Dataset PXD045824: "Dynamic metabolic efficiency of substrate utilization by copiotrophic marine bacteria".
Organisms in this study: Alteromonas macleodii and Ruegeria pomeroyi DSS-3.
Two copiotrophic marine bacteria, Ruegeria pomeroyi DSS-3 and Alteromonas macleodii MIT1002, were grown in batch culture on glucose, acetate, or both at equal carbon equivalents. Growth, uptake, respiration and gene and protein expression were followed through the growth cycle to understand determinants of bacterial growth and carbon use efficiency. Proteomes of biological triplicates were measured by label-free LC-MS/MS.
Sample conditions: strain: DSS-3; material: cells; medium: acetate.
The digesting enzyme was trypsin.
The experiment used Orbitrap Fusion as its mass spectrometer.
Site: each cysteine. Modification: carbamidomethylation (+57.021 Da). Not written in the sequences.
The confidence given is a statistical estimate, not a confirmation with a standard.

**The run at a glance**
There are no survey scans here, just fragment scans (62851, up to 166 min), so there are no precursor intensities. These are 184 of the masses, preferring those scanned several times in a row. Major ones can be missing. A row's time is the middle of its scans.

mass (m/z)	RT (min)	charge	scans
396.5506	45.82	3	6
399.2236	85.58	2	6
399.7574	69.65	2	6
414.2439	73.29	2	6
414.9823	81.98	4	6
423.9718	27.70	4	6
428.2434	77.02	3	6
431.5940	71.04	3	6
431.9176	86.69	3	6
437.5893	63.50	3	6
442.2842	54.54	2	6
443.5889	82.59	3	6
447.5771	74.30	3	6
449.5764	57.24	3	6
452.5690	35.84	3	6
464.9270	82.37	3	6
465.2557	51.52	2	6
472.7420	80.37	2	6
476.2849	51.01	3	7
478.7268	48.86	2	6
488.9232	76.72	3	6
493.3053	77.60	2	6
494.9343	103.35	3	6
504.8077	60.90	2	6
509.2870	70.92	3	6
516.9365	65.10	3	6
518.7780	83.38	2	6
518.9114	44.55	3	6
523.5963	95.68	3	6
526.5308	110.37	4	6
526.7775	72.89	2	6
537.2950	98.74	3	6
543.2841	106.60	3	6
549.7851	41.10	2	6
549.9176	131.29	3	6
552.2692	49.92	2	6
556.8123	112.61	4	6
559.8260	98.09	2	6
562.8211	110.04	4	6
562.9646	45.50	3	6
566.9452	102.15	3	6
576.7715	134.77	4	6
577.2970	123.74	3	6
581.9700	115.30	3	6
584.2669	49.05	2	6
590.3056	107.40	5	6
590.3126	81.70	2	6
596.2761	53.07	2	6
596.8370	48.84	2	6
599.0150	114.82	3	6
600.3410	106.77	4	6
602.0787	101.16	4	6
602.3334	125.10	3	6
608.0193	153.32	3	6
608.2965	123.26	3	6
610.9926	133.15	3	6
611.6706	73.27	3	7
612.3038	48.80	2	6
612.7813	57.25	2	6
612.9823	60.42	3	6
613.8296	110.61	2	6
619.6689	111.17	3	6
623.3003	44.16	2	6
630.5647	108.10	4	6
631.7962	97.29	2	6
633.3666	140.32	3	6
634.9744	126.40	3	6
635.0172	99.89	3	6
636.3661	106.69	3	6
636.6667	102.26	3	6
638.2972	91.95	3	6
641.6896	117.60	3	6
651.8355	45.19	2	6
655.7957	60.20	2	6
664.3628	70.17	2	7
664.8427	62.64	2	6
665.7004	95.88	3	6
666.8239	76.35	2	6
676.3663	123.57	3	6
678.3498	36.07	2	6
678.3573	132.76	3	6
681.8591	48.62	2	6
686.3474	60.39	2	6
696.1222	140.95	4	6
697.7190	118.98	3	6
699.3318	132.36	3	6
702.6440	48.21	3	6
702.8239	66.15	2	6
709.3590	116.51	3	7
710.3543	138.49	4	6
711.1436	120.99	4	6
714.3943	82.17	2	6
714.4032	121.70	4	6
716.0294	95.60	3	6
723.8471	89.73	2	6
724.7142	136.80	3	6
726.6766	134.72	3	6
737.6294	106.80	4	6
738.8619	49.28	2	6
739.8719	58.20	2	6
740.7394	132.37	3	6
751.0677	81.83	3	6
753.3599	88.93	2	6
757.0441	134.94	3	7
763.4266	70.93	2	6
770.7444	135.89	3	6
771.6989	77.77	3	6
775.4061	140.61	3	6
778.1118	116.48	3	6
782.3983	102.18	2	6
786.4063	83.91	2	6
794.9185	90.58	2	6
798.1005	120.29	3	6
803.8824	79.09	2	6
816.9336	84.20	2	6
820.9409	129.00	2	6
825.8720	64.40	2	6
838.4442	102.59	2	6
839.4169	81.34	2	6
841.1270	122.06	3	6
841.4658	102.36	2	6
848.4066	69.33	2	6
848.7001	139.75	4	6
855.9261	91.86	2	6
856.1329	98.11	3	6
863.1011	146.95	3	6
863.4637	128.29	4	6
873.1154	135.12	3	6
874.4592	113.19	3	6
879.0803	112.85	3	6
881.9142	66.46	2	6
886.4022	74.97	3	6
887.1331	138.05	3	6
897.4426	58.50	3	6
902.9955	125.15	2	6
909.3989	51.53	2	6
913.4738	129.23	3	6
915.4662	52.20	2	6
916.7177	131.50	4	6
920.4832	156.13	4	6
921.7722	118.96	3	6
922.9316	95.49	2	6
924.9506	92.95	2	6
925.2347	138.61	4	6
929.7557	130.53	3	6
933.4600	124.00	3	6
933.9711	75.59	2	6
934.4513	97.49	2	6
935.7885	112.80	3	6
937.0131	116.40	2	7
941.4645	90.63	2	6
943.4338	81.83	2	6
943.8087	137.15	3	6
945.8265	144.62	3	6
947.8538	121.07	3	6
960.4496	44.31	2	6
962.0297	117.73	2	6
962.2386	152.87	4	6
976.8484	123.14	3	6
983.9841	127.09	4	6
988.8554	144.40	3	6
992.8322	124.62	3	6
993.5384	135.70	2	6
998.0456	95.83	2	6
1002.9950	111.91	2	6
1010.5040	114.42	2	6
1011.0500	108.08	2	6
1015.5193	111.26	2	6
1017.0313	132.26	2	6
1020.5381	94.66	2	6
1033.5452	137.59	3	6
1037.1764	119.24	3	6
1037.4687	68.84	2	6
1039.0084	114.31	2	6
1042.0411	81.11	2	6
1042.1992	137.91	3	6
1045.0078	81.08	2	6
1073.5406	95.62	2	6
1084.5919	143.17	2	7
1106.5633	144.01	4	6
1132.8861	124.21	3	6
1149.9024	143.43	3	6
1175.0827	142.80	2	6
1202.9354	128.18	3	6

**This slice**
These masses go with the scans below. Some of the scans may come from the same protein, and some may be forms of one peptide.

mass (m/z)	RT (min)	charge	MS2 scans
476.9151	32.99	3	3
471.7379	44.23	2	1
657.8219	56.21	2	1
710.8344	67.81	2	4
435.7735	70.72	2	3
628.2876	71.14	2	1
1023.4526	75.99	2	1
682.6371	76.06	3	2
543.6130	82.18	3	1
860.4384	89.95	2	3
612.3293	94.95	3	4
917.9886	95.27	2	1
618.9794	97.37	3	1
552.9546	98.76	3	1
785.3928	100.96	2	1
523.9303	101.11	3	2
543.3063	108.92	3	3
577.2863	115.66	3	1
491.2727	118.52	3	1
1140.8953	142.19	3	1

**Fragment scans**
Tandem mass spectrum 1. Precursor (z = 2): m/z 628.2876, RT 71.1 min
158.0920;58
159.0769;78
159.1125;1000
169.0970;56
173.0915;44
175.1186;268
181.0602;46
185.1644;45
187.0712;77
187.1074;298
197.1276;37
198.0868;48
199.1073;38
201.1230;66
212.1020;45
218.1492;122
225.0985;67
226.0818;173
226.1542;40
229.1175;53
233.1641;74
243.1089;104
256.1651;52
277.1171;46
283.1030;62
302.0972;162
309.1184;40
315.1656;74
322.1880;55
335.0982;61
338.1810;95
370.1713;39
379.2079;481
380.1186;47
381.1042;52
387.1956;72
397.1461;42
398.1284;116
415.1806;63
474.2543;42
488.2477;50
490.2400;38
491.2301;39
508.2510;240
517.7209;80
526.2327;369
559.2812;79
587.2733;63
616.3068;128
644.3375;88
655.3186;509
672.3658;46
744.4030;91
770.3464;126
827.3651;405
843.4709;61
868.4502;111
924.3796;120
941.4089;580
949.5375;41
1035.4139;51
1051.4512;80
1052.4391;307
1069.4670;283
Peptide: SVQNGDFEGFR
Posterior probability: 99%
Other possibilities: none close
Source protein: Penicillin-binding protein 1A (mrca, Q5LQA6)
Assignments:
ion	m/z
y(1)-NH3	158.0920
int(EG-CO)	159.0769
a(2)	159.1125
b(2)-H2O	169.0970
y(1)	175.1186
int(EG)	187.0712
b(2)	187.1074
int(QN)	243.1089
int(FE)	277.1171
b(3)	315.1656
y(2)	322.1880
y(3)	379.2079
y(4)-H2O	490.2400
y(4)	508.2510
y(9)-H2O(2+)	526.2327
y(5)	655.3186
y(6)	770.3464
y(7)	827.3651
y(8)-NH3	924.3796
y(8)	941.4089
y(9)-H2O	1051.4512
y(9)-NH3	1052.4391
y(9)	1069.4670

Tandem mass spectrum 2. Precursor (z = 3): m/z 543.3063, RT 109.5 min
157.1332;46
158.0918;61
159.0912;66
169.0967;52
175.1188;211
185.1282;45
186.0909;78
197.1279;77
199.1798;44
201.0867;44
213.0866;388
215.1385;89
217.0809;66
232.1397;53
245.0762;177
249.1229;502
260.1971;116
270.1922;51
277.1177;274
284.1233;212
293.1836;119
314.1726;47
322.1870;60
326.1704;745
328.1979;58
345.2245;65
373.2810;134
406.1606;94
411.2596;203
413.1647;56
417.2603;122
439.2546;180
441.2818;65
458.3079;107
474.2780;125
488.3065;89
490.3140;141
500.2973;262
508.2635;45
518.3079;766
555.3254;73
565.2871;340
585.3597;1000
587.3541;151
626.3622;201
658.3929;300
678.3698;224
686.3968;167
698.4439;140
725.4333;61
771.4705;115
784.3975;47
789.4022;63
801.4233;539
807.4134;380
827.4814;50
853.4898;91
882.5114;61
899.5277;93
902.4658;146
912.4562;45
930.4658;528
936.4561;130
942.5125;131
Peptide: RLFTPADEIPDLIK
Posterior probability: 99%
Other possibilities: none close
Source protein: Penicillin-binding protein 1A (mrca, Q5LQA6)
Assignments:
ion	m/z
y(2)	260.1971
b(2)	270.1922
int(PAD)	284.1233
y(5)(2+)	293.1836
int(IPD)	326.1704
y(3)	373.2810
int(PADE)	413.1647
b(3)	417.2603
int(IPDL)	439.2546
y(4)	488.3065
a(4)	490.3140
b(4)-H2O	500.2973
b(4)	518.3079
y(5)	585.3597
b(6)	686.3968
y(6)	698.4439
b(7)-NH3	784.3975
b(7)	801.4233
y(7)	827.4814
a(8)	902.4658
b(8)-H2O	912.4562
b(8)	930.4658
y(8)	942.5125
Looks chimeric with: KGAALNAVQIAELLGR [z=3] - y(1) 175.1188, y(2) 232.1397, b(4) 328.1979, y(3) 345.2245, b(5) 441.2818, y(4) 458.3079, b(6) 555.3254, y(5) 587.3541, b(7) 626.3622, b(8) 725.4333, y(7) 771.4705, b(9) 853.4898, y(8) 899.5277

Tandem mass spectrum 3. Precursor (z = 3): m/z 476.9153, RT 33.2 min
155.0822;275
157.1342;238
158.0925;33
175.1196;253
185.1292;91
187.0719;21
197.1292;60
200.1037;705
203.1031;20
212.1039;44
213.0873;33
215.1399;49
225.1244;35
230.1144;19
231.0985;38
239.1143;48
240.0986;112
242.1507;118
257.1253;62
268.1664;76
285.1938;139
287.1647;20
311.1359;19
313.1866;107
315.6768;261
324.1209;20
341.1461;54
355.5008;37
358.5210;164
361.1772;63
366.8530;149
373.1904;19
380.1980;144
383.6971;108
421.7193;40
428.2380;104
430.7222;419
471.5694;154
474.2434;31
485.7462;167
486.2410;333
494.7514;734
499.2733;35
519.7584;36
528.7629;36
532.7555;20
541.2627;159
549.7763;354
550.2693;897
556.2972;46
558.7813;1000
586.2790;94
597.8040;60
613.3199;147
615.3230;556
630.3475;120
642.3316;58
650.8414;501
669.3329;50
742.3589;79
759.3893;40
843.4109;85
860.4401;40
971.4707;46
Peptide: GAALQQTEGGAGGRR
Posterior probability: 99%
Other possibilities: none close
Source protein: Biopolymer transport protein, ExbD/TolR family (SPO3111, Q5LNU2)
Assignments:
ion	m/z
int(AL-CO)	157.1342
y(1)-NH3	158.0925
y(1)	175.1196
int(AL)	185.1292
int(EG)	187.0719
b(3)	200.1037
int(TE-CO)	203.1031
int(QT-H2O)	212.1039
int(TE-H2O)	213.0873
int(QT)	230.1144
int(TE)	231.0985
int(LQ)	242.1507
int(QQ)	257.1253
a(4)	285.1938
y(6)(2+)	287.1647
b(4)	313.1866
y(7)(2+)	315.6768
y(8)(2+)	380.1980
y(9)-H2O(2+)	421.7193
y(4)-NH3	428.2380
y(9)(2+)	430.7222
y(10)-H2O(2+)	485.7462
y(10)-NH3(2+)	486.2410
y(10)(2+)	494.7514
y(5)-NH3	499.2733
y(11)-H2O(2+)	549.7763
y(11)-NH3(2+)	550.2693
y(6)-NH3	556.2972
y(11)(2+)	558.7813
y(7)-NH3	613.3199
y(12)(2+)	615.3230
y(7)	630.3475
y(13)-NH3(2+)	642.3316
y(13)(2+)	650.8414
y(8)-NH3	742.3589
y(8)	759.3893
y(9)-NH3	843.4109
y(9)	860.4401
y(10)-NH3	971.4707

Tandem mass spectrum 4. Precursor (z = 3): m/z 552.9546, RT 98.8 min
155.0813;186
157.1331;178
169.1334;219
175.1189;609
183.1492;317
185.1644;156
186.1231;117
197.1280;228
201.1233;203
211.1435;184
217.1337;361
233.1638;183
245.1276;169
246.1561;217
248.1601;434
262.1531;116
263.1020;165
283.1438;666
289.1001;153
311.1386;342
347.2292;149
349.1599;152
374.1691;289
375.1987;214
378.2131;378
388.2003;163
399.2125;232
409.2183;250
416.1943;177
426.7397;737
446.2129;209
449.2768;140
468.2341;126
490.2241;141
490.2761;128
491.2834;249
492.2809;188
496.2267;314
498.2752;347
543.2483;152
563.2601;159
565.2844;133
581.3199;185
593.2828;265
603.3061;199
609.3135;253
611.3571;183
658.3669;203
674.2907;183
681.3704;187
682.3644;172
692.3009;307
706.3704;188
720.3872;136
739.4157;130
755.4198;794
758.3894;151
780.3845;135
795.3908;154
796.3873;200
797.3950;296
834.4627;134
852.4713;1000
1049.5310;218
Peptide: FGGGPFEIPPGGHFIK
Posterior probability: 90%
Other possibilities: none close
Source protein: Penicillin-binding protein 1A (mrca, Q5LQA6)
Assignments:
ion	m/z
int(PGGH)	349.1599
int(PFE)	374.1691
y(7)(2+)	378.2131
a(5)	388.2003
b(5)	416.1943
y(8)(2+)	426.7397
int(PPGGH)	446.2129
int(PGGHF)	496.2267
b(6)	563.2601
int(PPGGHF)	593.2828
int(PGGHFI)	609.3135
y(6)	658.3669
b(7)-H2O	674.2907
b(7)	692.3009
y(7)	755.4198
y(8)	852.4713

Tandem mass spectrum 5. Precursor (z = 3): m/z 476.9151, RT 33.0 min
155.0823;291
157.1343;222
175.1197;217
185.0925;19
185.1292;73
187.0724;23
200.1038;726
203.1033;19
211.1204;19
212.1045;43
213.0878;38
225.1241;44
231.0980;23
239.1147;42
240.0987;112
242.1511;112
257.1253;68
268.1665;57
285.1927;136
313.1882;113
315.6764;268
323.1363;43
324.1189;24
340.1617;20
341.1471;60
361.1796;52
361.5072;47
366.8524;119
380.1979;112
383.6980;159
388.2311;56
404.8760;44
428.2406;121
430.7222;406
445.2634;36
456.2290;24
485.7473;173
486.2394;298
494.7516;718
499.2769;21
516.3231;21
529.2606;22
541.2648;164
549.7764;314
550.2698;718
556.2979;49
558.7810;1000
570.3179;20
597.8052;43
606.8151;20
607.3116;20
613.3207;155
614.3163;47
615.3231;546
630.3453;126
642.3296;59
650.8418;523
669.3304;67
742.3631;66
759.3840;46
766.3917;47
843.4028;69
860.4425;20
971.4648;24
Same precursor as scan 3 and at about the same time. Shared peaks include scan 3's y(8), y(8)(2+), y(9), y(9)(2+), y(10)(2+), y(11)(2+), y(12)(2+) and y(13)(2+).
Peptide: GAALQQTEGGAGGRR
Posterior probability: 99%
Other possibilities: none close
Source protein: Biopolymer transport protein, ExbD/TolR family (SPO3111, Q5LNU2)
Assignments:
ion	m/z
int(AL-CO)	157.1343
y(1)	175.1197
int(AL)	185.1292
int(EG)	187.0724
b(3)	200.1038
int(TE-CO)	203.1033
int(TE-H2O)	213.0878
int(TE)	231.0980
int(LQ)	242.1511
int(QQ)	257.1253
a(4)	285.1927
b(4)	313.1882
y(7)(2+)	315.6764
y(8)(2+)	380.1979
y(4)-NH3	428.2406
y(9)(2+)	430.7222
y(4)	445.2634
y(10)-H2O(2+)	485.7473
y(10)-NH3(2+)	486.2394
y(10)(2+)	494.7516
y(5)-NH3	499.2769
y(11)-H2O(2+)	549.7764
y(11)-NH3(2+)	550.2698
y(6)-NH3	556.2979
y(11)(2+)	558.7810
y(12)-NH3(2+)	606.8151
y(12)-NH3(2+) isotope	607.3116
y(7)-NH3	613.3207
y(12)(2+)	615.3231
y(7)	630.3453
y(13)-NH3(2+)	642.3296
y(13)(2+)	650.8418
y(8)-NH3	742.3631
y(8)	759.3840
y(9)-NH3	843.4028
y(9)	860.4425
y(10)-NH3	971.4648

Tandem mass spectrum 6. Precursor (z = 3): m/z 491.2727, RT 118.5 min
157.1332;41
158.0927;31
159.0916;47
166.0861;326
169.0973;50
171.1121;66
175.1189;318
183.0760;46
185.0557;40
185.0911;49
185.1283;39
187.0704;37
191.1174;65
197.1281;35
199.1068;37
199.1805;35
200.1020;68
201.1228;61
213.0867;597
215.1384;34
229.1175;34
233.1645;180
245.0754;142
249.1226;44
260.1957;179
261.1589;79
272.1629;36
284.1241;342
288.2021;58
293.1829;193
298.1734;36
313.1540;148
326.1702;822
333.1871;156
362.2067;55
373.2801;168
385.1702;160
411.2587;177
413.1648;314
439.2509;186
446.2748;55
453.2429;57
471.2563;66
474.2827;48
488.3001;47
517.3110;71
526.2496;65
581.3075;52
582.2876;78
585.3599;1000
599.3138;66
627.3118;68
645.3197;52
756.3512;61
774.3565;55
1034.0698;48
Compared with scan 2, this peptide measures about 156.10 Da lighter. Recurring here: that scan's y(2), y(3), y(5) and y(5)(2+). Shifted by that mass: that scan's b(3) to 261.1589 (b(2) here), b(4) to 362.2067 (b(3) here), b(7) to 645.3197 (b(6) here), b(8) to 774.3565 (b(7) here).
Peptide: LFTPADEIPDLIK
Posterior probability: 99%
Other possibilities: none close
Source protein: Penicillin-binding protein 1A (mrca, Q5LQA6)
Assignments:
ion	m/z
a(2)	233.1645
y(2)	260.1957
b(2)	261.1589
int(PAD)	284.1241
y(5)(2+)	293.1829
int(IPD)	326.1702
b(3)	362.2067
y(3)	373.2801
int(TPAD)	385.1702
int(PADE)	413.1648
int(IPDL)	439.2509
int(PADEI)	526.2496
y(5)	585.3599
b(6)-H2O	627.3118
b(6)	645.3197
b(7)-H2O	756.3512
b(7)	774.3565

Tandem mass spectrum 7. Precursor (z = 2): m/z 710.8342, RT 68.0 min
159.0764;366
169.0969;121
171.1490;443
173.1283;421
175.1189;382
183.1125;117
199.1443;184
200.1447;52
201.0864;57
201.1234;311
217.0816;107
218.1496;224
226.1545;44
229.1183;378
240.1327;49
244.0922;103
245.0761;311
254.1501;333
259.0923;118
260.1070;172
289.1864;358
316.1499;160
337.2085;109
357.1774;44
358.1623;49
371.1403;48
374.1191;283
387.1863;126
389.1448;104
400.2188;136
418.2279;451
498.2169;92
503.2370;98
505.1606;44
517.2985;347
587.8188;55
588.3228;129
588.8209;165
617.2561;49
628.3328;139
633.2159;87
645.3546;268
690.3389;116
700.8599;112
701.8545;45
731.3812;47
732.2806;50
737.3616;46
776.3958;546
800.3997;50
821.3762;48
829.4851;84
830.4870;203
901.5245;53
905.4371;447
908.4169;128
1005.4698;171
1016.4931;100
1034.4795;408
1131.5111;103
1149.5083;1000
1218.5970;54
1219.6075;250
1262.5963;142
Peptide: ASIDEEMQVEAAK
Posterior probability: 99%
Other possibilities: none close
Source protein: Penicillin-binding protein 1A (mrca, Q5LQA6)
Assignments:
ion	m/z
b(2)	159.0764
int(EA)	201.0864
y(2)-NH3	201.1234
int(DE-CO)	217.0816
y(2)	218.1496
int(ID)	229.1183
int(DE)	245.0761
b(3)-H2O	254.1501
int(EE)	259.0923
int(MQ)	260.1070
y(3)	289.1864
int(SID)	316.1499
int(QVE)	357.1774
int(IDE)	358.1623
int(DEE)	374.1191
b(4)	387.1863
y(4)-H2O	400.2188
y(4)	418.2279
b(5)-H2O	498.2169
int(DEEM)	505.1606
y(5)	517.2985
y(6)-NH3	628.3328
y(6)	645.3546
y(7)	776.3958
y(8)	905.4371
y(9)	1034.4795
y(10)	1149.5083
y(11)	1262.5963

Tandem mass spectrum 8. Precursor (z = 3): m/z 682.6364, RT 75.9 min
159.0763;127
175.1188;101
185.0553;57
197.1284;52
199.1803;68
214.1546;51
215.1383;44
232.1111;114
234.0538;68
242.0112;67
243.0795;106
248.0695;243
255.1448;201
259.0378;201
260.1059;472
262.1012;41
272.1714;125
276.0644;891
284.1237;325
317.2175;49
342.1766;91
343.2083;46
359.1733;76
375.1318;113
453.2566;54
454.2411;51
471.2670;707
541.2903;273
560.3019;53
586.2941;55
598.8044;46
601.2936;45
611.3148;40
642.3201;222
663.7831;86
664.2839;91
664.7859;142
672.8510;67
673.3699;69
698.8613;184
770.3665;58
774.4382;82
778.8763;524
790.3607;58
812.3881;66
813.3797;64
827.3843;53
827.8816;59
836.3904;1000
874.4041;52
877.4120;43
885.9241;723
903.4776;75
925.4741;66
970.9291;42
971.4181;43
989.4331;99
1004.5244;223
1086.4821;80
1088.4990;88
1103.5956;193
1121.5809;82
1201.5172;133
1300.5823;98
Peptide: DCVDCLSDRLEPDQAPR
Posterior probability: 99%
Other possibilities: none close
Source protein: Penicillin-binding protein 1A (mrca, Q5LQA6)
Assignments:
ion	m/z
y(1)	175.1188
a(2)	248.0695
y(2)-NH3	255.1448
y(2)	272.1714
b(2)	276.0644
y(6)(2+)	342.1766
y(3)	343.2083
b(3)	375.1318
y(4)-H2O	453.2566
y(4)-NH3	454.2411
y(4)	471.2670
y(9)(2+)	541.2903
y(5)	586.2941
y(10)(2+)	598.8044
y(11)(2+)	642.3201
y(12)(2+)	698.8613
y(13)-NH3(2+)	770.3665
y(13)(2+)	778.8763
y(7)	812.3881
y(14)-H2O(2+)	827.3843
y(14)-NH3(2+)	827.8816
y(14)(2+)	836.3904
y(15)-NH3(2+)	877.4120
y(15)(2+)	885.9241
y(8)	925.4741
Looks chimeric with: MQVTETLNEGLK [z=2] - b(2) 260.1059, y(3) 317.2175, b(3) 359.1733, y(5) 560.3019, y(7) 774.4382, y(8) 903.4776, y(9) 1004.5244, y(10) 1103.5956

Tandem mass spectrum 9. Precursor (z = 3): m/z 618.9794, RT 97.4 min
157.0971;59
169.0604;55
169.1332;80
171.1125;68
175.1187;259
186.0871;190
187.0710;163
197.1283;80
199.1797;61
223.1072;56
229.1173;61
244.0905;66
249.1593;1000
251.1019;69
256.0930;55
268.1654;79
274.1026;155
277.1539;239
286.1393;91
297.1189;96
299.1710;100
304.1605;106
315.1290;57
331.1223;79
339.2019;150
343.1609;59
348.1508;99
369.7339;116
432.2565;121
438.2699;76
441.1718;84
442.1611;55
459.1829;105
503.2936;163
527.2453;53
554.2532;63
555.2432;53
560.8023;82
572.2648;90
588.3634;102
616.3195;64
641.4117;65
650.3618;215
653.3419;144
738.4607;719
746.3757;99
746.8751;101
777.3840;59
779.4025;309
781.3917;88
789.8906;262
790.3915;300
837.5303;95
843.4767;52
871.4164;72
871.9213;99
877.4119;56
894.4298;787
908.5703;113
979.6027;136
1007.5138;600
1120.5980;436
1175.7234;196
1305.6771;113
Peptide: IYSGEGQLIDEFAKER
Posterior probability: 99%
Other possibilities: none close
Source protein: Penicillin-binding protein 1A (mrca, Q5LQA6)
Assignments:
ion	m/z
int(GE-H2O)	169.0604
y(1)	175.1187
int(GQ)	186.0871
int(GE)	187.0710
int(YS-CO)	223.1072
int(ID)	229.1173
int(GEG)	244.0905
a(2)	249.1593
int(YS)	251.1019
int(SGE-H2O)	256.0930
int(SGE)	274.1026
b(2)	277.1539
int(EGQ-H2O)	297.1189
int(GQL)	299.1710
y(2)	304.1605
int(EGQ)	315.1290
int(SGEG)	331.1223
y(3)	432.2565
y(4)	503.2936
y(9)(2+)	560.8023
y(10)-NH3(2+)	616.3195
y(5)	650.3618
y(11)(2+)	653.3419
y(13)(2+)	746.3757
y(13)(2+) isotope	746.8751
y(6)	779.4025
y(14)(2+)	789.8906
y(14)(2+) isotope	790.3915
y(15)(2+)	871.4164
y(15)(2+) isotope	871.9213
y(7)-NH3	877.4119
y(7)	894.4298
y(8)	1007.5138
y(9)	1120.5980
y(11)	1305.6771

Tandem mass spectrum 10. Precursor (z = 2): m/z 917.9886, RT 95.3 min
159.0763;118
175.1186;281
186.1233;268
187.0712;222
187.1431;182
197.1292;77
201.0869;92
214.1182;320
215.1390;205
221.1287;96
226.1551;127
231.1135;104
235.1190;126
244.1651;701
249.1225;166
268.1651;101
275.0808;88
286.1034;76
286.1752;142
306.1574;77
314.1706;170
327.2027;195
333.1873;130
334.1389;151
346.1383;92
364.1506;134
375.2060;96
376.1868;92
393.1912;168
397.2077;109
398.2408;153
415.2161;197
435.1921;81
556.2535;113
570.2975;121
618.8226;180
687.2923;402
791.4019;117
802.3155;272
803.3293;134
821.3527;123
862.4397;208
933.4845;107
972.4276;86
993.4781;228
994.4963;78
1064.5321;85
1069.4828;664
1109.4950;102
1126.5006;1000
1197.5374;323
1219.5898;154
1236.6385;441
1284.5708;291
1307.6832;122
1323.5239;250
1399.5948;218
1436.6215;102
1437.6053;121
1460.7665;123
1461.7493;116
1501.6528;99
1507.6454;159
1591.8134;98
Peptide: TLAELAPHEAATLAAMPK
Posterior probability: 90%
Other possibilities: none close
Source protein: Penicillin-binding protein 1A (mrca, Q5LQA6)
Assignments:
ion	m/z
a(2)	187.1431
b(2)-H2O	197.1292
b(2)	215.1390
y(2)-H2O	226.1551
y(2)	244.1651
b(3)-H2O	268.1651
b(3)	286.1752
int(LAE)	314.1706
y(3)	375.2060
b(4)-H2O	397.2077
b(4)	415.2161
y(11)(2+)	570.2975
y(12)(2+)	618.8226
y(12)	1236.6385
y(13)	1307.6832
b(15)	1460.7665
b(16)	1591.8134
Looks chimeric with: GEFTDSAGPGIDMYSMR [z=2] - y(1) 175.1186, b(2) 187.0712, y(2) 306.1574, b(3) 334.1389, y(3) 393.1912, y(4) 556.2535, y(5) 687.2923, y(6) 802.3155, y(8) 972.4276, y(9) 1069.4828, y(10) 1126.5006, y(11) 1197.5374, y(12) 1284.5708, y(13) 1399.5948

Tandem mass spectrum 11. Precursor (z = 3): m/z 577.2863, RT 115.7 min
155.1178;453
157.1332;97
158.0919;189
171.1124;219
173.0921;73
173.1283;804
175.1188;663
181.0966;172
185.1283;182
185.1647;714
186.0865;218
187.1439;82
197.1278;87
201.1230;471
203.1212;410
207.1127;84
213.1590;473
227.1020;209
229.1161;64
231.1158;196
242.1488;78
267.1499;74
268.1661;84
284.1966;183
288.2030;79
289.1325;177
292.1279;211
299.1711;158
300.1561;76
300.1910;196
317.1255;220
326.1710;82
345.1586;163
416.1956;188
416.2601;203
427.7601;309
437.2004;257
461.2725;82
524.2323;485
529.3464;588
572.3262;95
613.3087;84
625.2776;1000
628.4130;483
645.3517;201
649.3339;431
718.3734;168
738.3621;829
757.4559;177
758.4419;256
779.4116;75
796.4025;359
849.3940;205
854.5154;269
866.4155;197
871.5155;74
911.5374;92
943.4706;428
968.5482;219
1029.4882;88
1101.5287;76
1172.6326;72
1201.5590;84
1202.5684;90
Peptide: VMNAITAYQLTSMMR
Posterior probability: 99%
Other possibilities: none close
Source protein: Penicillin-binding protein 1A (mrca, Q5LQA6)
Assignments:
ion	m/z
y(1)-NH3	158.0919
y(1)	175.1188
a(2)	203.1212
b(2)	231.1158
y(2)-NH3	289.1325
int(NAI)	299.1711
int(MNA)	317.1255
b(3)	345.1586
b(4)	416.1956
y(3)	437.2004
y(4)	524.2323
y(5)	625.2776
y(6)	738.3621
y(7)-NH3	849.3940
y(7)	866.4155
y(8)	1029.4882
y(10)	1201.5590
y(10) isotope	1202.5684

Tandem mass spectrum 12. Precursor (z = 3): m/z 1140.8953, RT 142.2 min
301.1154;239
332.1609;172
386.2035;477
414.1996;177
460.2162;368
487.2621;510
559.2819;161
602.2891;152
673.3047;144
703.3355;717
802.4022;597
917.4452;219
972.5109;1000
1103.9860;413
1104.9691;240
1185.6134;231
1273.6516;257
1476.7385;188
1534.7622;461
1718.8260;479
Peptide: ADGGIPYAQVMQVMGALNAGGFSNVGLVTDTGGPR
Posterior probability: 90%
Other possibilities: none close
Source protein: Biopolymer transport protein, ExbD/TolR family (SPO3111, Q5LNU2)
Assignments:
ion	m/z
b(4)	301.1154
int(PYA)	332.1609
a(5)	386.2035
b(5)	414.1996
int(PYAQ)	460.2162
y(5)	487.2621
y(6)	602.2891
y(7)	703.3355
y(8)	802.4022
y(10)	972.5109
y(12)	1185.6134
y(15)	1476.7385
y(18)	1718.8260

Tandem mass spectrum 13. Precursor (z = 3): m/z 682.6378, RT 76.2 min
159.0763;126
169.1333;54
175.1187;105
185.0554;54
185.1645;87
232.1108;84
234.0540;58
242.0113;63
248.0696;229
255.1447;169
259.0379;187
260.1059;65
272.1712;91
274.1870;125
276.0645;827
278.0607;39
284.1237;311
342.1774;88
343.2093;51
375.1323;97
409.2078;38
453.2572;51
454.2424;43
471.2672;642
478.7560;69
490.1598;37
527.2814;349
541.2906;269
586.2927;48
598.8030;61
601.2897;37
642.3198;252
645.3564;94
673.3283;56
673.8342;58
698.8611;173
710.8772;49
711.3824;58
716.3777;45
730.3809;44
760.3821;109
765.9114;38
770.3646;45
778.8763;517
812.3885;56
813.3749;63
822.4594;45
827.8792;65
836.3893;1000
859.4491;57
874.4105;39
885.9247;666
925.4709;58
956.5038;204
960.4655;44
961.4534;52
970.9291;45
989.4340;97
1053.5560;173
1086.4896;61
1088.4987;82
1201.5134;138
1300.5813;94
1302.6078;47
Same precursor as scan 8 and at about the same time. The peaks in common include that scan's y(8), y(9)(2+), y(10)(2+), y(11)(2+), y(12)(2+), y(13)(2+), y(14)(2+) and y(15)(2+).
Peptide: DCVDCLSDRLEPDQAPR
Posterior probability: 99%
Other possibilities: none close
Source protein: Penicillin-binding protein 1A (mrca, Q5LQA6)
Assignments:
ion	m/z
y(1)	175.1187
int(CV-CO)	232.1108
a(2)	248.0696
y(2)-NH3	255.1447
int(CV)	260.1059
y(2)	272.1712
b(2)	276.0645
y(6)(2+)	342.1774
y(3)	343.2093
b(3)	375.1323
y(4)-H2O	453.2572
y(4)-NH3	454.2424
y(4)	471.2672
b(4)	490.1598
y(9)(2+)	541.2906
y(5)	586.2927
y(10)(2+)	598.8030
y(11)(2+)	642.3198
y(12)(2+)	698.8611
y(13)-NH3(2+)	770.3646
y(13)(2+)	778.8763
y(7)	812.3885
y(14)-NH3(2+)	827.8792
y(14)(2+)	836.3893
y(15)(2+)	885.9247
y(8)	925.4709
Looks chimeric with: VLKGEAPNTERPGAHLPPVDLEEVR [z=4] - y(2) 274.1870, y(5) 645.3564, y(6) 760.3821, y(7) 859.4491, y(8) 956.5038, y(9) 1053.5560

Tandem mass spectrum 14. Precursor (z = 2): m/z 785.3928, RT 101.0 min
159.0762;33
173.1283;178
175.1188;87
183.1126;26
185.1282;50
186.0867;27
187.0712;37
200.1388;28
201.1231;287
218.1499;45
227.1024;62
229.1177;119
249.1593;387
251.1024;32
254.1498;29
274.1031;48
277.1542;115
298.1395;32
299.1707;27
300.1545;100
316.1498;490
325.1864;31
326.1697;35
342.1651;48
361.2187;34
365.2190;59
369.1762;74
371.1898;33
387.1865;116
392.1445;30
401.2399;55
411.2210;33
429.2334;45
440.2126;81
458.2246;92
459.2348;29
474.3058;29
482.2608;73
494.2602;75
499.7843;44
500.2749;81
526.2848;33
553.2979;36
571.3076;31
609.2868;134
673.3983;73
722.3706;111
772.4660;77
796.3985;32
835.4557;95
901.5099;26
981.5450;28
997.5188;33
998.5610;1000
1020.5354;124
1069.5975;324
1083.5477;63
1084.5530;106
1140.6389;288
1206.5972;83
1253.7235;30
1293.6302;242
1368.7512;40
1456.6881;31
Relative to scan 9, this peptide measures about 285.15 Da lighter. Shared peaks include that scan's b(2). Moved by the same mass: that scan's y(4) to 218.1499 (y(2) here), y(5) to 365.2190 (y(3) here), y(6) to 494.2602 (y(4) here), y(7) to 609.2868 (y(5) here), y(8) to 722.3706 (y(6) here).
Peptide: IYSGEGQLIDEFAK
Posterior probability: 99%
Other possibilities: none close
Source protein: Penicillin-binding protein 1A (mrca, Q5LQA6)
Assignments:
ion	m/z
y(2)-H2O	200.1388
y(2)-NH3	201.1231
y(2)	218.1499
a(2)	249.1593
int(SGE)	274.1031
b(2)	277.1542
int(GQL)	299.1707
y(3)	365.2190
int(DEF)	392.1445
y(8)(2+)	482.2608
y(4)	494.2602
y(5)	609.2868
y(6)	722.3706
y(7)	835.4557
y(9)	1020.5354
y(11)	1206.5972
y(12)	1293.6302
y(13)	1456.6881

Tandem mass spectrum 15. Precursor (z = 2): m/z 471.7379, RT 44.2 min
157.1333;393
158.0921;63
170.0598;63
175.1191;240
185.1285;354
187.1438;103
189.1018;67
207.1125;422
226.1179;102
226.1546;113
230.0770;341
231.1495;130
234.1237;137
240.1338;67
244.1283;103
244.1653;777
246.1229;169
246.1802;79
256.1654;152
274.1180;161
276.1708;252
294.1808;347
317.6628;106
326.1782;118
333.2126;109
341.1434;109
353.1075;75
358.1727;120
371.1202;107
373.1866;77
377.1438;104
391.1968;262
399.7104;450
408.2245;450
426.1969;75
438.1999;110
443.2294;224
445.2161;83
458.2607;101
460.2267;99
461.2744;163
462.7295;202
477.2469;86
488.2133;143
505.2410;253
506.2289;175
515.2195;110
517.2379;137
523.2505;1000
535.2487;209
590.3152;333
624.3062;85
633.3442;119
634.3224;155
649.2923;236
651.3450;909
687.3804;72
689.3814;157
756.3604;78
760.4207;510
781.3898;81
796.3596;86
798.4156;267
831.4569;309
Peptide: GSFKDNFK
Posterior probability: 99%
Other possibilities: none close
Source protein: Penicillin-binding protein 1A (mrca, Q5LQA6)
Assignments:
ion	m/z
int(DN)	230.0770
int(KD)	244.1283
b(3)-H2O	274.1180
y(2)-H2O	276.1708
y(2)	294.1808
y(5)-NH3(2+)	317.6628
y(5)(2+)	326.1782
int(KDN)	358.1727
int(DNF)	377.1438
y(3)-NH3	391.1968
y(6)(2+)	399.7104
y(3)	408.2245
y(7)(2+)	443.2294
prec-H2O(2+)	462.7295
y(4)-H2O	505.2410
y(4)-NH3	506.2289
b(5)-H2O	517.2379
y(4)	523.2505
b(5)	535.2487
y(5)-NH3	634.3224
b(6)	649.2923
y(5)	651.3450
y(6)-NH3	781.3898
b(7)	796.3596
y(6)	798.4156

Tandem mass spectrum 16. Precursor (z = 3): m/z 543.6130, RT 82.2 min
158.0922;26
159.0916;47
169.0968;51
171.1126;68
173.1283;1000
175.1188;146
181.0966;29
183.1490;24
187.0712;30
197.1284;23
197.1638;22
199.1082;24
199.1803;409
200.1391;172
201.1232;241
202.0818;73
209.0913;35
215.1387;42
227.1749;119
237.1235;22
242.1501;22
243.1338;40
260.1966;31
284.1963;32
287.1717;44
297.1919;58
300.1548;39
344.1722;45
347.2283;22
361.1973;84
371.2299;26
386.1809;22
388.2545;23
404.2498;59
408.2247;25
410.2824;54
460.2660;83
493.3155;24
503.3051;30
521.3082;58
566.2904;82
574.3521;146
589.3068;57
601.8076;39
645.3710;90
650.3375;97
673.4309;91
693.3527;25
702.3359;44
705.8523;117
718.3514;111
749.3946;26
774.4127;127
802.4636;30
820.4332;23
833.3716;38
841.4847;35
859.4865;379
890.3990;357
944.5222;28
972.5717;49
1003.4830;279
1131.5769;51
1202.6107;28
Peptide: SIEPAKLGDEEVWR
Posterior probability: 99%
Other possibilities: none close
Source protein: Penicillin-binding protein 1A (mrca, Q5LQA6)
Assignments:
ion	m/z
y(1)-NH3	158.0922
imm W	159.0916
int(PA)	169.0968
int(LG)	171.1126
a(2)	173.1283
y(1)	175.1188
int(AK)	200.1391
b(2)	201.1232
int(IE-CO)	215.1387
int(IE)	243.1338
int(PAK)	297.1919
y(2)-NH3	344.1722
y(2)	361.1973
y(3)	460.2660
y(9)(2+)	566.2904
y(4)	589.3068
y(10)(2+)	601.8076
y(11)(2+)	650.3375
y(12)-H2O(2+)	705.8523
y(5)	718.3514
y(6)	833.3716
y(7)	890.3990
y(8)	1003.4830
y(9)	1131.5769
y(10)	1202.6107
Looks chimeric with: LLGEVGLGTVK [z=2] - b(2) 227.1749, b(3) 284.1963, y(3) 347.2283, y(4) 404.2498, y(6) 574.3521, y(8) 802.4636, y(9) 859.4865, y(10) 972.5717

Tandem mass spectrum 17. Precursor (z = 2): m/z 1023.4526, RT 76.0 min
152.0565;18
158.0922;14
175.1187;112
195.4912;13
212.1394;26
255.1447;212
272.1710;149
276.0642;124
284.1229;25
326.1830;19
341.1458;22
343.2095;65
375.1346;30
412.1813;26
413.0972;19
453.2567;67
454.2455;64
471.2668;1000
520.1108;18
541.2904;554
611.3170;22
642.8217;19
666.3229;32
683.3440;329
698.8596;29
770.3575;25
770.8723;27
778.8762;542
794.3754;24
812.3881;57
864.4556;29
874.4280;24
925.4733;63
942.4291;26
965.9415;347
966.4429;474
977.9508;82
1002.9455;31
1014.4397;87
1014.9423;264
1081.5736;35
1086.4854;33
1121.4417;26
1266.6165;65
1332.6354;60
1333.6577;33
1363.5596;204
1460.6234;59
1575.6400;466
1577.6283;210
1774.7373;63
Same neutral mass as scan 13, at another charge and at about the same time. The peaks in common include that scan's y(2), y(3), y(4), y(7), y(8), y(9)(2+), y(12)(2+) and y(13)(2+).
Peptide: DCVDCLSDRLEPDQAPR
Posterior probability: 99%
Other possibilities: none close
Source protein: Penicillin-binding protein 1A (mrca, Q5LQA6)
Assignments:
ion	m/z
y(1)-NH3	158.0922
y(1)	175.1187
y(2)-NH3	255.1447
y(2)	272.1710
b(2)	276.0642
y(3)-NH3	326.1830
int(PDQ)	341.1458
y(3)	343.2095
b(3)	375.1346
int(PDQA)	412.1813
y(4)-H2O	453.2567
y(4)	471.2668
y(9)(2+)	541.2904
y(6)-NH3	666.3229
y(6)	683.3440
y(12)(2+)	698.8596
y(13)-NH3(2+)	770.3575
y(13)(2+)	778.8762
y(7)-H2O	794.3754
y(7)	812.3881
y(8)	925.4733
y(16)(2+)	965.9415
y(16)(2+) isotope	966.4429
prec-H2O(2+)	1014.4397
prec-NH3(2+)	1014.9423
y(9)	1081.5736
b(9)	1121.4417
y(11)-NH3	1266.6165
b(11)	1363.5596
b(12)	1460.6234
b(13)	1575.6400
b(15)	1774.7373

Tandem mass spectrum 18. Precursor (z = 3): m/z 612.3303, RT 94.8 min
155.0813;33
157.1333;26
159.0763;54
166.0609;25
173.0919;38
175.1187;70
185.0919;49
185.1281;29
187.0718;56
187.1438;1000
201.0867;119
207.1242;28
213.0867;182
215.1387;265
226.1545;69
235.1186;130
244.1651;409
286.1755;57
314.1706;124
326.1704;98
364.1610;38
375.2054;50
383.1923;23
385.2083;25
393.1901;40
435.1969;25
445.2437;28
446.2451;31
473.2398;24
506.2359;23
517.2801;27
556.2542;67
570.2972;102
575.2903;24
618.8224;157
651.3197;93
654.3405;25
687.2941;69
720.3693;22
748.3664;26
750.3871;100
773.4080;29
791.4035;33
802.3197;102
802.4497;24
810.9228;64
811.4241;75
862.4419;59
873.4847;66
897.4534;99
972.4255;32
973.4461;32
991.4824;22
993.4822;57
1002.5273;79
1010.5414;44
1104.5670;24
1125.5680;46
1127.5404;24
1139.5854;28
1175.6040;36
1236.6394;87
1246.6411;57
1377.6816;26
The same neutral mass as scan 10, in a different charge state and at about the same time. Recurring here: scan 10's b(2), b(3), y(2), y(3), y(11)(2+), y(12) and y(12)(2+).
Peptide: TLAELAPHEAATLAAMPK
Posterior probability: 99%
Other possibilities: none close
Source protein: Penicillin-binding protein 1A (mrca, Q5LQA6)
Assignments:
ion	m/z
int(AT-H2O)	155.0813
int(LA-CO)	157.1333
int(AT)	173.0919
int(LA)	185.1281
a(2)	187.1438
int(AE)	201.0867
int(PH-CO)	207.1242
b(2)	215.1387
y(2)-H2O	226.1545
int(PH)	235.1186
y(2)	244.1651
b(3)	286.1755
int(LAE)	314.1706
int(PHE)	364.1610
y(3)	375.2054
int(AELA)	385.2083
int(APHE)	435.1969
y(4)	446.2451
int(PHEAA)	506.2359
y(5)	517.2801
y(11)(2+)	570.2972
y(12)(2+)	618.8224
y(13)(2+)	654.3405
y(8)	802.4497
y(16)(2+)	810.9228
y(16)(2+) isotope	811.4241
y(9)	873.4847
y(10)	1002.5273
b(11)	1104.5670
y(11)	1139.5854
y(12)	1236.6394
Looks chimeric with: GEFTDSAGPGIDMYSMR [z=3] - y(1) 175.1187, b(2) 187.0718, y(3) 393.1901, y(4) 556.2542, y(5) 687.2941, y(6) 802.3197, y(8) 972.4255

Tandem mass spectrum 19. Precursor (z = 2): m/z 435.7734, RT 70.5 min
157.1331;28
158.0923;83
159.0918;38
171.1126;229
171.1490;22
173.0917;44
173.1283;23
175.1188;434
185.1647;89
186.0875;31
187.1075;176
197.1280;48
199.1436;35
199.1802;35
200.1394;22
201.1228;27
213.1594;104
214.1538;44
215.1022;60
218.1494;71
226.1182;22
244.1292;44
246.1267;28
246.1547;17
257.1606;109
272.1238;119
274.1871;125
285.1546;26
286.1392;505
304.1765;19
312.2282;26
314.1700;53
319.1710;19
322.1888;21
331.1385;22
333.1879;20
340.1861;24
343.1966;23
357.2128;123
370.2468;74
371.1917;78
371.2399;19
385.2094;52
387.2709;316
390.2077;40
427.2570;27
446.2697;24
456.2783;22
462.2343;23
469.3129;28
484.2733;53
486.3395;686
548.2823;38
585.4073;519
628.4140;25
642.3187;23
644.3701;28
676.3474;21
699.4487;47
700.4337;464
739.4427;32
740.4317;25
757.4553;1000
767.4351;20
Peptide: LGDVVLVR
Posterior probability: 99%
Other possibilities: none close
Source protein: Penicillin-binding protein 1A (mrca, Q5LQA6)
Assignments:
ion	m/z
y(1)-NH3	158.0923
b(2)	171.1126
int(VV-CO)	171.1490
y(1)	175.1188
int(VL-CO)	185.1647
int(DV-CO)	187.1075
int(VV)	199.1436
int(VL)	213.1594
int(DV)	215.1022
y(2)-NH3	257.1606
int(GDV)	272.1238
y(2)	274.1871
b(3)	286.1392
int(VVL)	312.2282
int(DVV)	314.1700
a(4)	357.2128
y(3)-NH3	370.2468
int(GDVV)	371.1917
b(4)	385.2094
y(3)	387.2709
prec-NH3(2+)	427.2570
a(5)	456.2783
y(4)-NH3	469.3129
b(5)	484.2733
y(4)	486.3395
y(5)	585.4073
y(6)	700.4337
y(7)-H2O	739.4427
y(7)-NH3	740.4317
y(7)	757.4553

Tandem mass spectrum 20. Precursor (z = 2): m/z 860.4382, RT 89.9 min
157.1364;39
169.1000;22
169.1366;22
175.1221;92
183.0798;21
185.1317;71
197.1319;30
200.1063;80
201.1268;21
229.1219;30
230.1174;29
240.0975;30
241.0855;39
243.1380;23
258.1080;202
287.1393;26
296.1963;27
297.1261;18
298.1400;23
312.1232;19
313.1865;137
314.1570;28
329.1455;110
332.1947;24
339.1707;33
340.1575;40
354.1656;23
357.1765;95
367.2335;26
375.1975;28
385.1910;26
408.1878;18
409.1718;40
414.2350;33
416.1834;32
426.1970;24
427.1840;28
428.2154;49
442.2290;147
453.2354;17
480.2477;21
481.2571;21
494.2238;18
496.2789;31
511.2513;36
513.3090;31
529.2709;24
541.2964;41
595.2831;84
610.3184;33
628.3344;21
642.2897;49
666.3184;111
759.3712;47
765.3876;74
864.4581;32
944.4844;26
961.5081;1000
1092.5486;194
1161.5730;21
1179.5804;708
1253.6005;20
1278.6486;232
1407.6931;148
Peptide: LAQEVSMPVVAGYAER
Posterior probability: 99%
Other possibilities: none close
Source protein: Penicillin-binding protein 1A (mrca, Q5LQA6)
Assignments:
ion	m/z
int(QE-H2O)	240.0975
int(QE)	258.1080
int(PVV)	296.1963
b(3)	313.1865
int(AQE)	329.1455
int(QEV)	357.1765
int(PVVA)	367.2335
y(3)	375.1975
a(4)	414.2350
int(AQEV)	428.2154
b(4)	442.2290
y(9)(2+)	481.2571
b(5)	541.2964
y(5)	595.2831
b(6)-H2O	610.3184
b(6)	628.3344
y(6)	666.3184
b(7)	759.3712
y(7)	765.3876
y(8)	864.4581
y(9)-NH3	944.4844
y(9)	961.5081
y(10)	1092.5486
y(11)-H2O	1161.5730
y(11)	1179.5804
y(12)	1278.6486
y(13)	1407.6931

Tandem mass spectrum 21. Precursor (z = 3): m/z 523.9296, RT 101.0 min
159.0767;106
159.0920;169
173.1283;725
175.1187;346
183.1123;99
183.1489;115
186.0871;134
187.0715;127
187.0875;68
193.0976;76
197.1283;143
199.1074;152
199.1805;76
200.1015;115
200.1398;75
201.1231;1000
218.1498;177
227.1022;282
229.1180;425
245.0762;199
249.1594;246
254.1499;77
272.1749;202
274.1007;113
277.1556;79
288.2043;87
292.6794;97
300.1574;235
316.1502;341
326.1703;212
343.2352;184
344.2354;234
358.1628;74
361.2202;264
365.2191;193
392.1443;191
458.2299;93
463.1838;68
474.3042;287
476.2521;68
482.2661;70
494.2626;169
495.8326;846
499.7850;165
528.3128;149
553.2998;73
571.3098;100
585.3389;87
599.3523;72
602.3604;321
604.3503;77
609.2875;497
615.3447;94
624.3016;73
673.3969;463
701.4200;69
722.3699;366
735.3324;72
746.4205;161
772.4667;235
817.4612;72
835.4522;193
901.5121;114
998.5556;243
Same neutral mass as scan 14, in a different charge state and at about the same time. Recurring here: scan 14's b(2), y(2), y(3), y(4), y(5), y(6), y(7) and y(8)(2+).
Peptide: IYSGEGQLIDEFAK
Posterior probability: 99%
Other possibilities: none close
Source protein: Penicillin-binding protein 1A (mrca, Q5LQA6)
Assignments:
ion	m/z
y(3)(2+)	183.1123
y(2)-H2O	200.1398
y(2)-NH3	201.1231
y(2)	218.1498
a(2)	249.1594
b(2)	277.1556
int(IDE)	358.1628
y(3)	365.2191
int(DEF)	392.1443
int(DEFA)	463.1838
y(4)-H2O	476.2521
y(8)(2+)	482.2661
y(4)	494.2626
y(5)	609.2875
y(6)	722.3699
b(7)	735.3324
y(7)	835.4522

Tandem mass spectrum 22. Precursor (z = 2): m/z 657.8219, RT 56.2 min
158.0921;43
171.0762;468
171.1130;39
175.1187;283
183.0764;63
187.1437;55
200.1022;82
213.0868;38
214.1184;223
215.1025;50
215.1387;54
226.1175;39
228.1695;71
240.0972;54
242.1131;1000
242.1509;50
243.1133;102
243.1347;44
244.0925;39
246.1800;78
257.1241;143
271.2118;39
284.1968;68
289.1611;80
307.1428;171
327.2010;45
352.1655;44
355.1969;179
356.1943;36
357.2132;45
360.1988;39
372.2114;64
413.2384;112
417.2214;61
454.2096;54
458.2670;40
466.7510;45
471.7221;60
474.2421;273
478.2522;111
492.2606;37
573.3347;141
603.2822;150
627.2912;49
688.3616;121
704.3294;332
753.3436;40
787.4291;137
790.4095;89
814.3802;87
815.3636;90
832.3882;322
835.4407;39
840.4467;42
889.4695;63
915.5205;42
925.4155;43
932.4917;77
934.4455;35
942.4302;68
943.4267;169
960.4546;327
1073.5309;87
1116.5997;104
Peptide: (ac)-GAALQQTEGGAGGR
Posterior probability: 99%
Other possibilities: none close
Source protein: Biopolymer transport protein, ExbD/TolR family (SPO3111, Q5LNU2)
Assignments:
ion	m/z
y(1)-NH3	158.0921
b(2)	171.0762
y(1)	175.1187
a(3)	214.1184
b(3)	242.1131
int(LQ)	242.1509
int(EGG)	244.0925
y(3)	289.1611
a(4)	327.2010
b(4)	355.1969
y(4)	360.1988
y(5)	417.2214
y(10)-H2O(2+)	471.7221
y(6)	474.2421
y(7)	603.2822
y(8)	704.3294
y(9)-H2O	814.3802
y(9)-NH3	815.3636
y(9)	832.3882
y(10)-H2O	942.4302
y(10)-NH3	943.4267
y(10)	960.4546
y(11)	1073.5309
Looks chimeric with: AQGVAVNSATLER [z=2] - b(2) 200.1022, b(3) 257.1241, b(4) 356.1943, y(7) 790.4095, y(8) 889.4695, y(11) 1116.5997

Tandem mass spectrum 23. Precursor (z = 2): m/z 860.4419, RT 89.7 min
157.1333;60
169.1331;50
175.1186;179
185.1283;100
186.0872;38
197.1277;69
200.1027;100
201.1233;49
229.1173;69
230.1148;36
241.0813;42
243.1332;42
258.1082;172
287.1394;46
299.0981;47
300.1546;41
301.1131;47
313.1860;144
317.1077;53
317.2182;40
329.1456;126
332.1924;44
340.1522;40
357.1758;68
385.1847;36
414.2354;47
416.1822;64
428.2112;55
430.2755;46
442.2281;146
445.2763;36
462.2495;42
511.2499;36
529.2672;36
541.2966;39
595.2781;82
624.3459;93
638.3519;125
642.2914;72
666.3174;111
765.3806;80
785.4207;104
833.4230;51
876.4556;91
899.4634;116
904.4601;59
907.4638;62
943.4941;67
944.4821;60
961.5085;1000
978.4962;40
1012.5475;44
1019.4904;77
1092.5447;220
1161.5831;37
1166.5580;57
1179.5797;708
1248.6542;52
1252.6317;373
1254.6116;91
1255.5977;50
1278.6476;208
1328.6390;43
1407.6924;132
The same precursor as scan 20 and at about the same time. Recurring here: scan 20's y(5), y(6), y(7), y(9), y(10), y(11), y(12) and y(13).
Peptide: LAQEVSMPVVAGYAER
Posterior probability: 99%
Other possibilities: none close
Source protein: Penicillin-binding protein 1A (mrca, Q5LQA6)
Assignments:
ion	m/z
a(2)	157.1333
int(PV-CO)	169.1331
y(1)	175.1186
b(2)	185.1283
int(PV)	197.1277
int(AQ)	200.1027
int(EV-CO)	201.1233
int(EV)	229.1173
int(QE-CO)	230.1148
int(QE)	258.1082
b(3)	313.1860
int(AQE)	329.1456
int(QEV)	357.1758
a(4)	414.2354
int(AQEV)	428.2112
b(4)	442.2281
b(5)	541.2966
y(5)	595.2781
y(6)	666.3174
y(7)	765.3806
y(9)-H2O	943.4941
y(9)-NH3	944.4821
y(9)	961.5085
y(10)	1092.5447
y(11)	1179.5797
y(12)	1278.6476
y(13)	1407.6924

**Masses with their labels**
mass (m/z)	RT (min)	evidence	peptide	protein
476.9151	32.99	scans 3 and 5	GAALQQTEGGAGGRR	Biopolymer transport protein, ExbD/TolR family (Q5LNU2)
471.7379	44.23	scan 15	GSFKDNFK	mrca
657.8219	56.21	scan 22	(ac)-GAALQQTEGGAGGR	Biopolymer transport protein, ExbD/TolR family (Q5LNU2)
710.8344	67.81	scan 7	ASIDEEMQVEAAK	mrca
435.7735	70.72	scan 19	LGDVVLVR	mrca
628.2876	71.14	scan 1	SVQNGDFEGFR	mrca
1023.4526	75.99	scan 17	DCVDCLSDRLEPDQAPR	mrca
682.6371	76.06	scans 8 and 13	DCVDCLSDRLEPDQAPR	mrca
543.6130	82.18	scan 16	SIEPAKLGDEEVWR	mrca
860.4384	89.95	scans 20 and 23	LAQEVSMPVVAGYAER	mrca
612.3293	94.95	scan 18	TLAELAPHEAATLAAMPK	mrca
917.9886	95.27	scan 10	TLAELAPHEAATLAAMPK	mrca
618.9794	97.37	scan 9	IYSGEGQLIDEFAKER	mrca
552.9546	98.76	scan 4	FGGGPFEIPPGGHFIK	mrca
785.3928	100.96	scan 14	IYSGEGQLIDEFAK	mrca
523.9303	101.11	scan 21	IYSGEGQLIDEFAK	mrca
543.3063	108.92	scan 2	RLFTPADEIPDLIK	mrca
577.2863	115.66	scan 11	VMNAITAYQLTSMMR	mrca
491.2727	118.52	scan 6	LFTPADEIPDLIK	mrca
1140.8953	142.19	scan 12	ADGGIPYAQVMQVMGALNAGGFSNVGLVTDTGGPR	Biopolymer transport protein, ExbD/TolR family (Q5LNU2)

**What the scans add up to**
- Scans 1, 2, 4, 6, 7, 8, 9, 10, 11, 13, 14, 15, 16, 17, 18, 19, 20, 21 and 23: 14 peptides of Penicillin-binding protein 1A (mrca, Q5LQA6). These scans cover residues 55-84, 193-210, 256-266, 301-313, 335-348, 402-417, 536-551, 613-629, 637-651 and 730-745 of its 828 residues.
- Scans 3, 5, 12 and 22: 3 peptides of Biopolymer transport protein, ExbD/TolR family (SPO3111, Q5LNU2). These scans cover residues 2-16 and 119-153 of its 159 residues.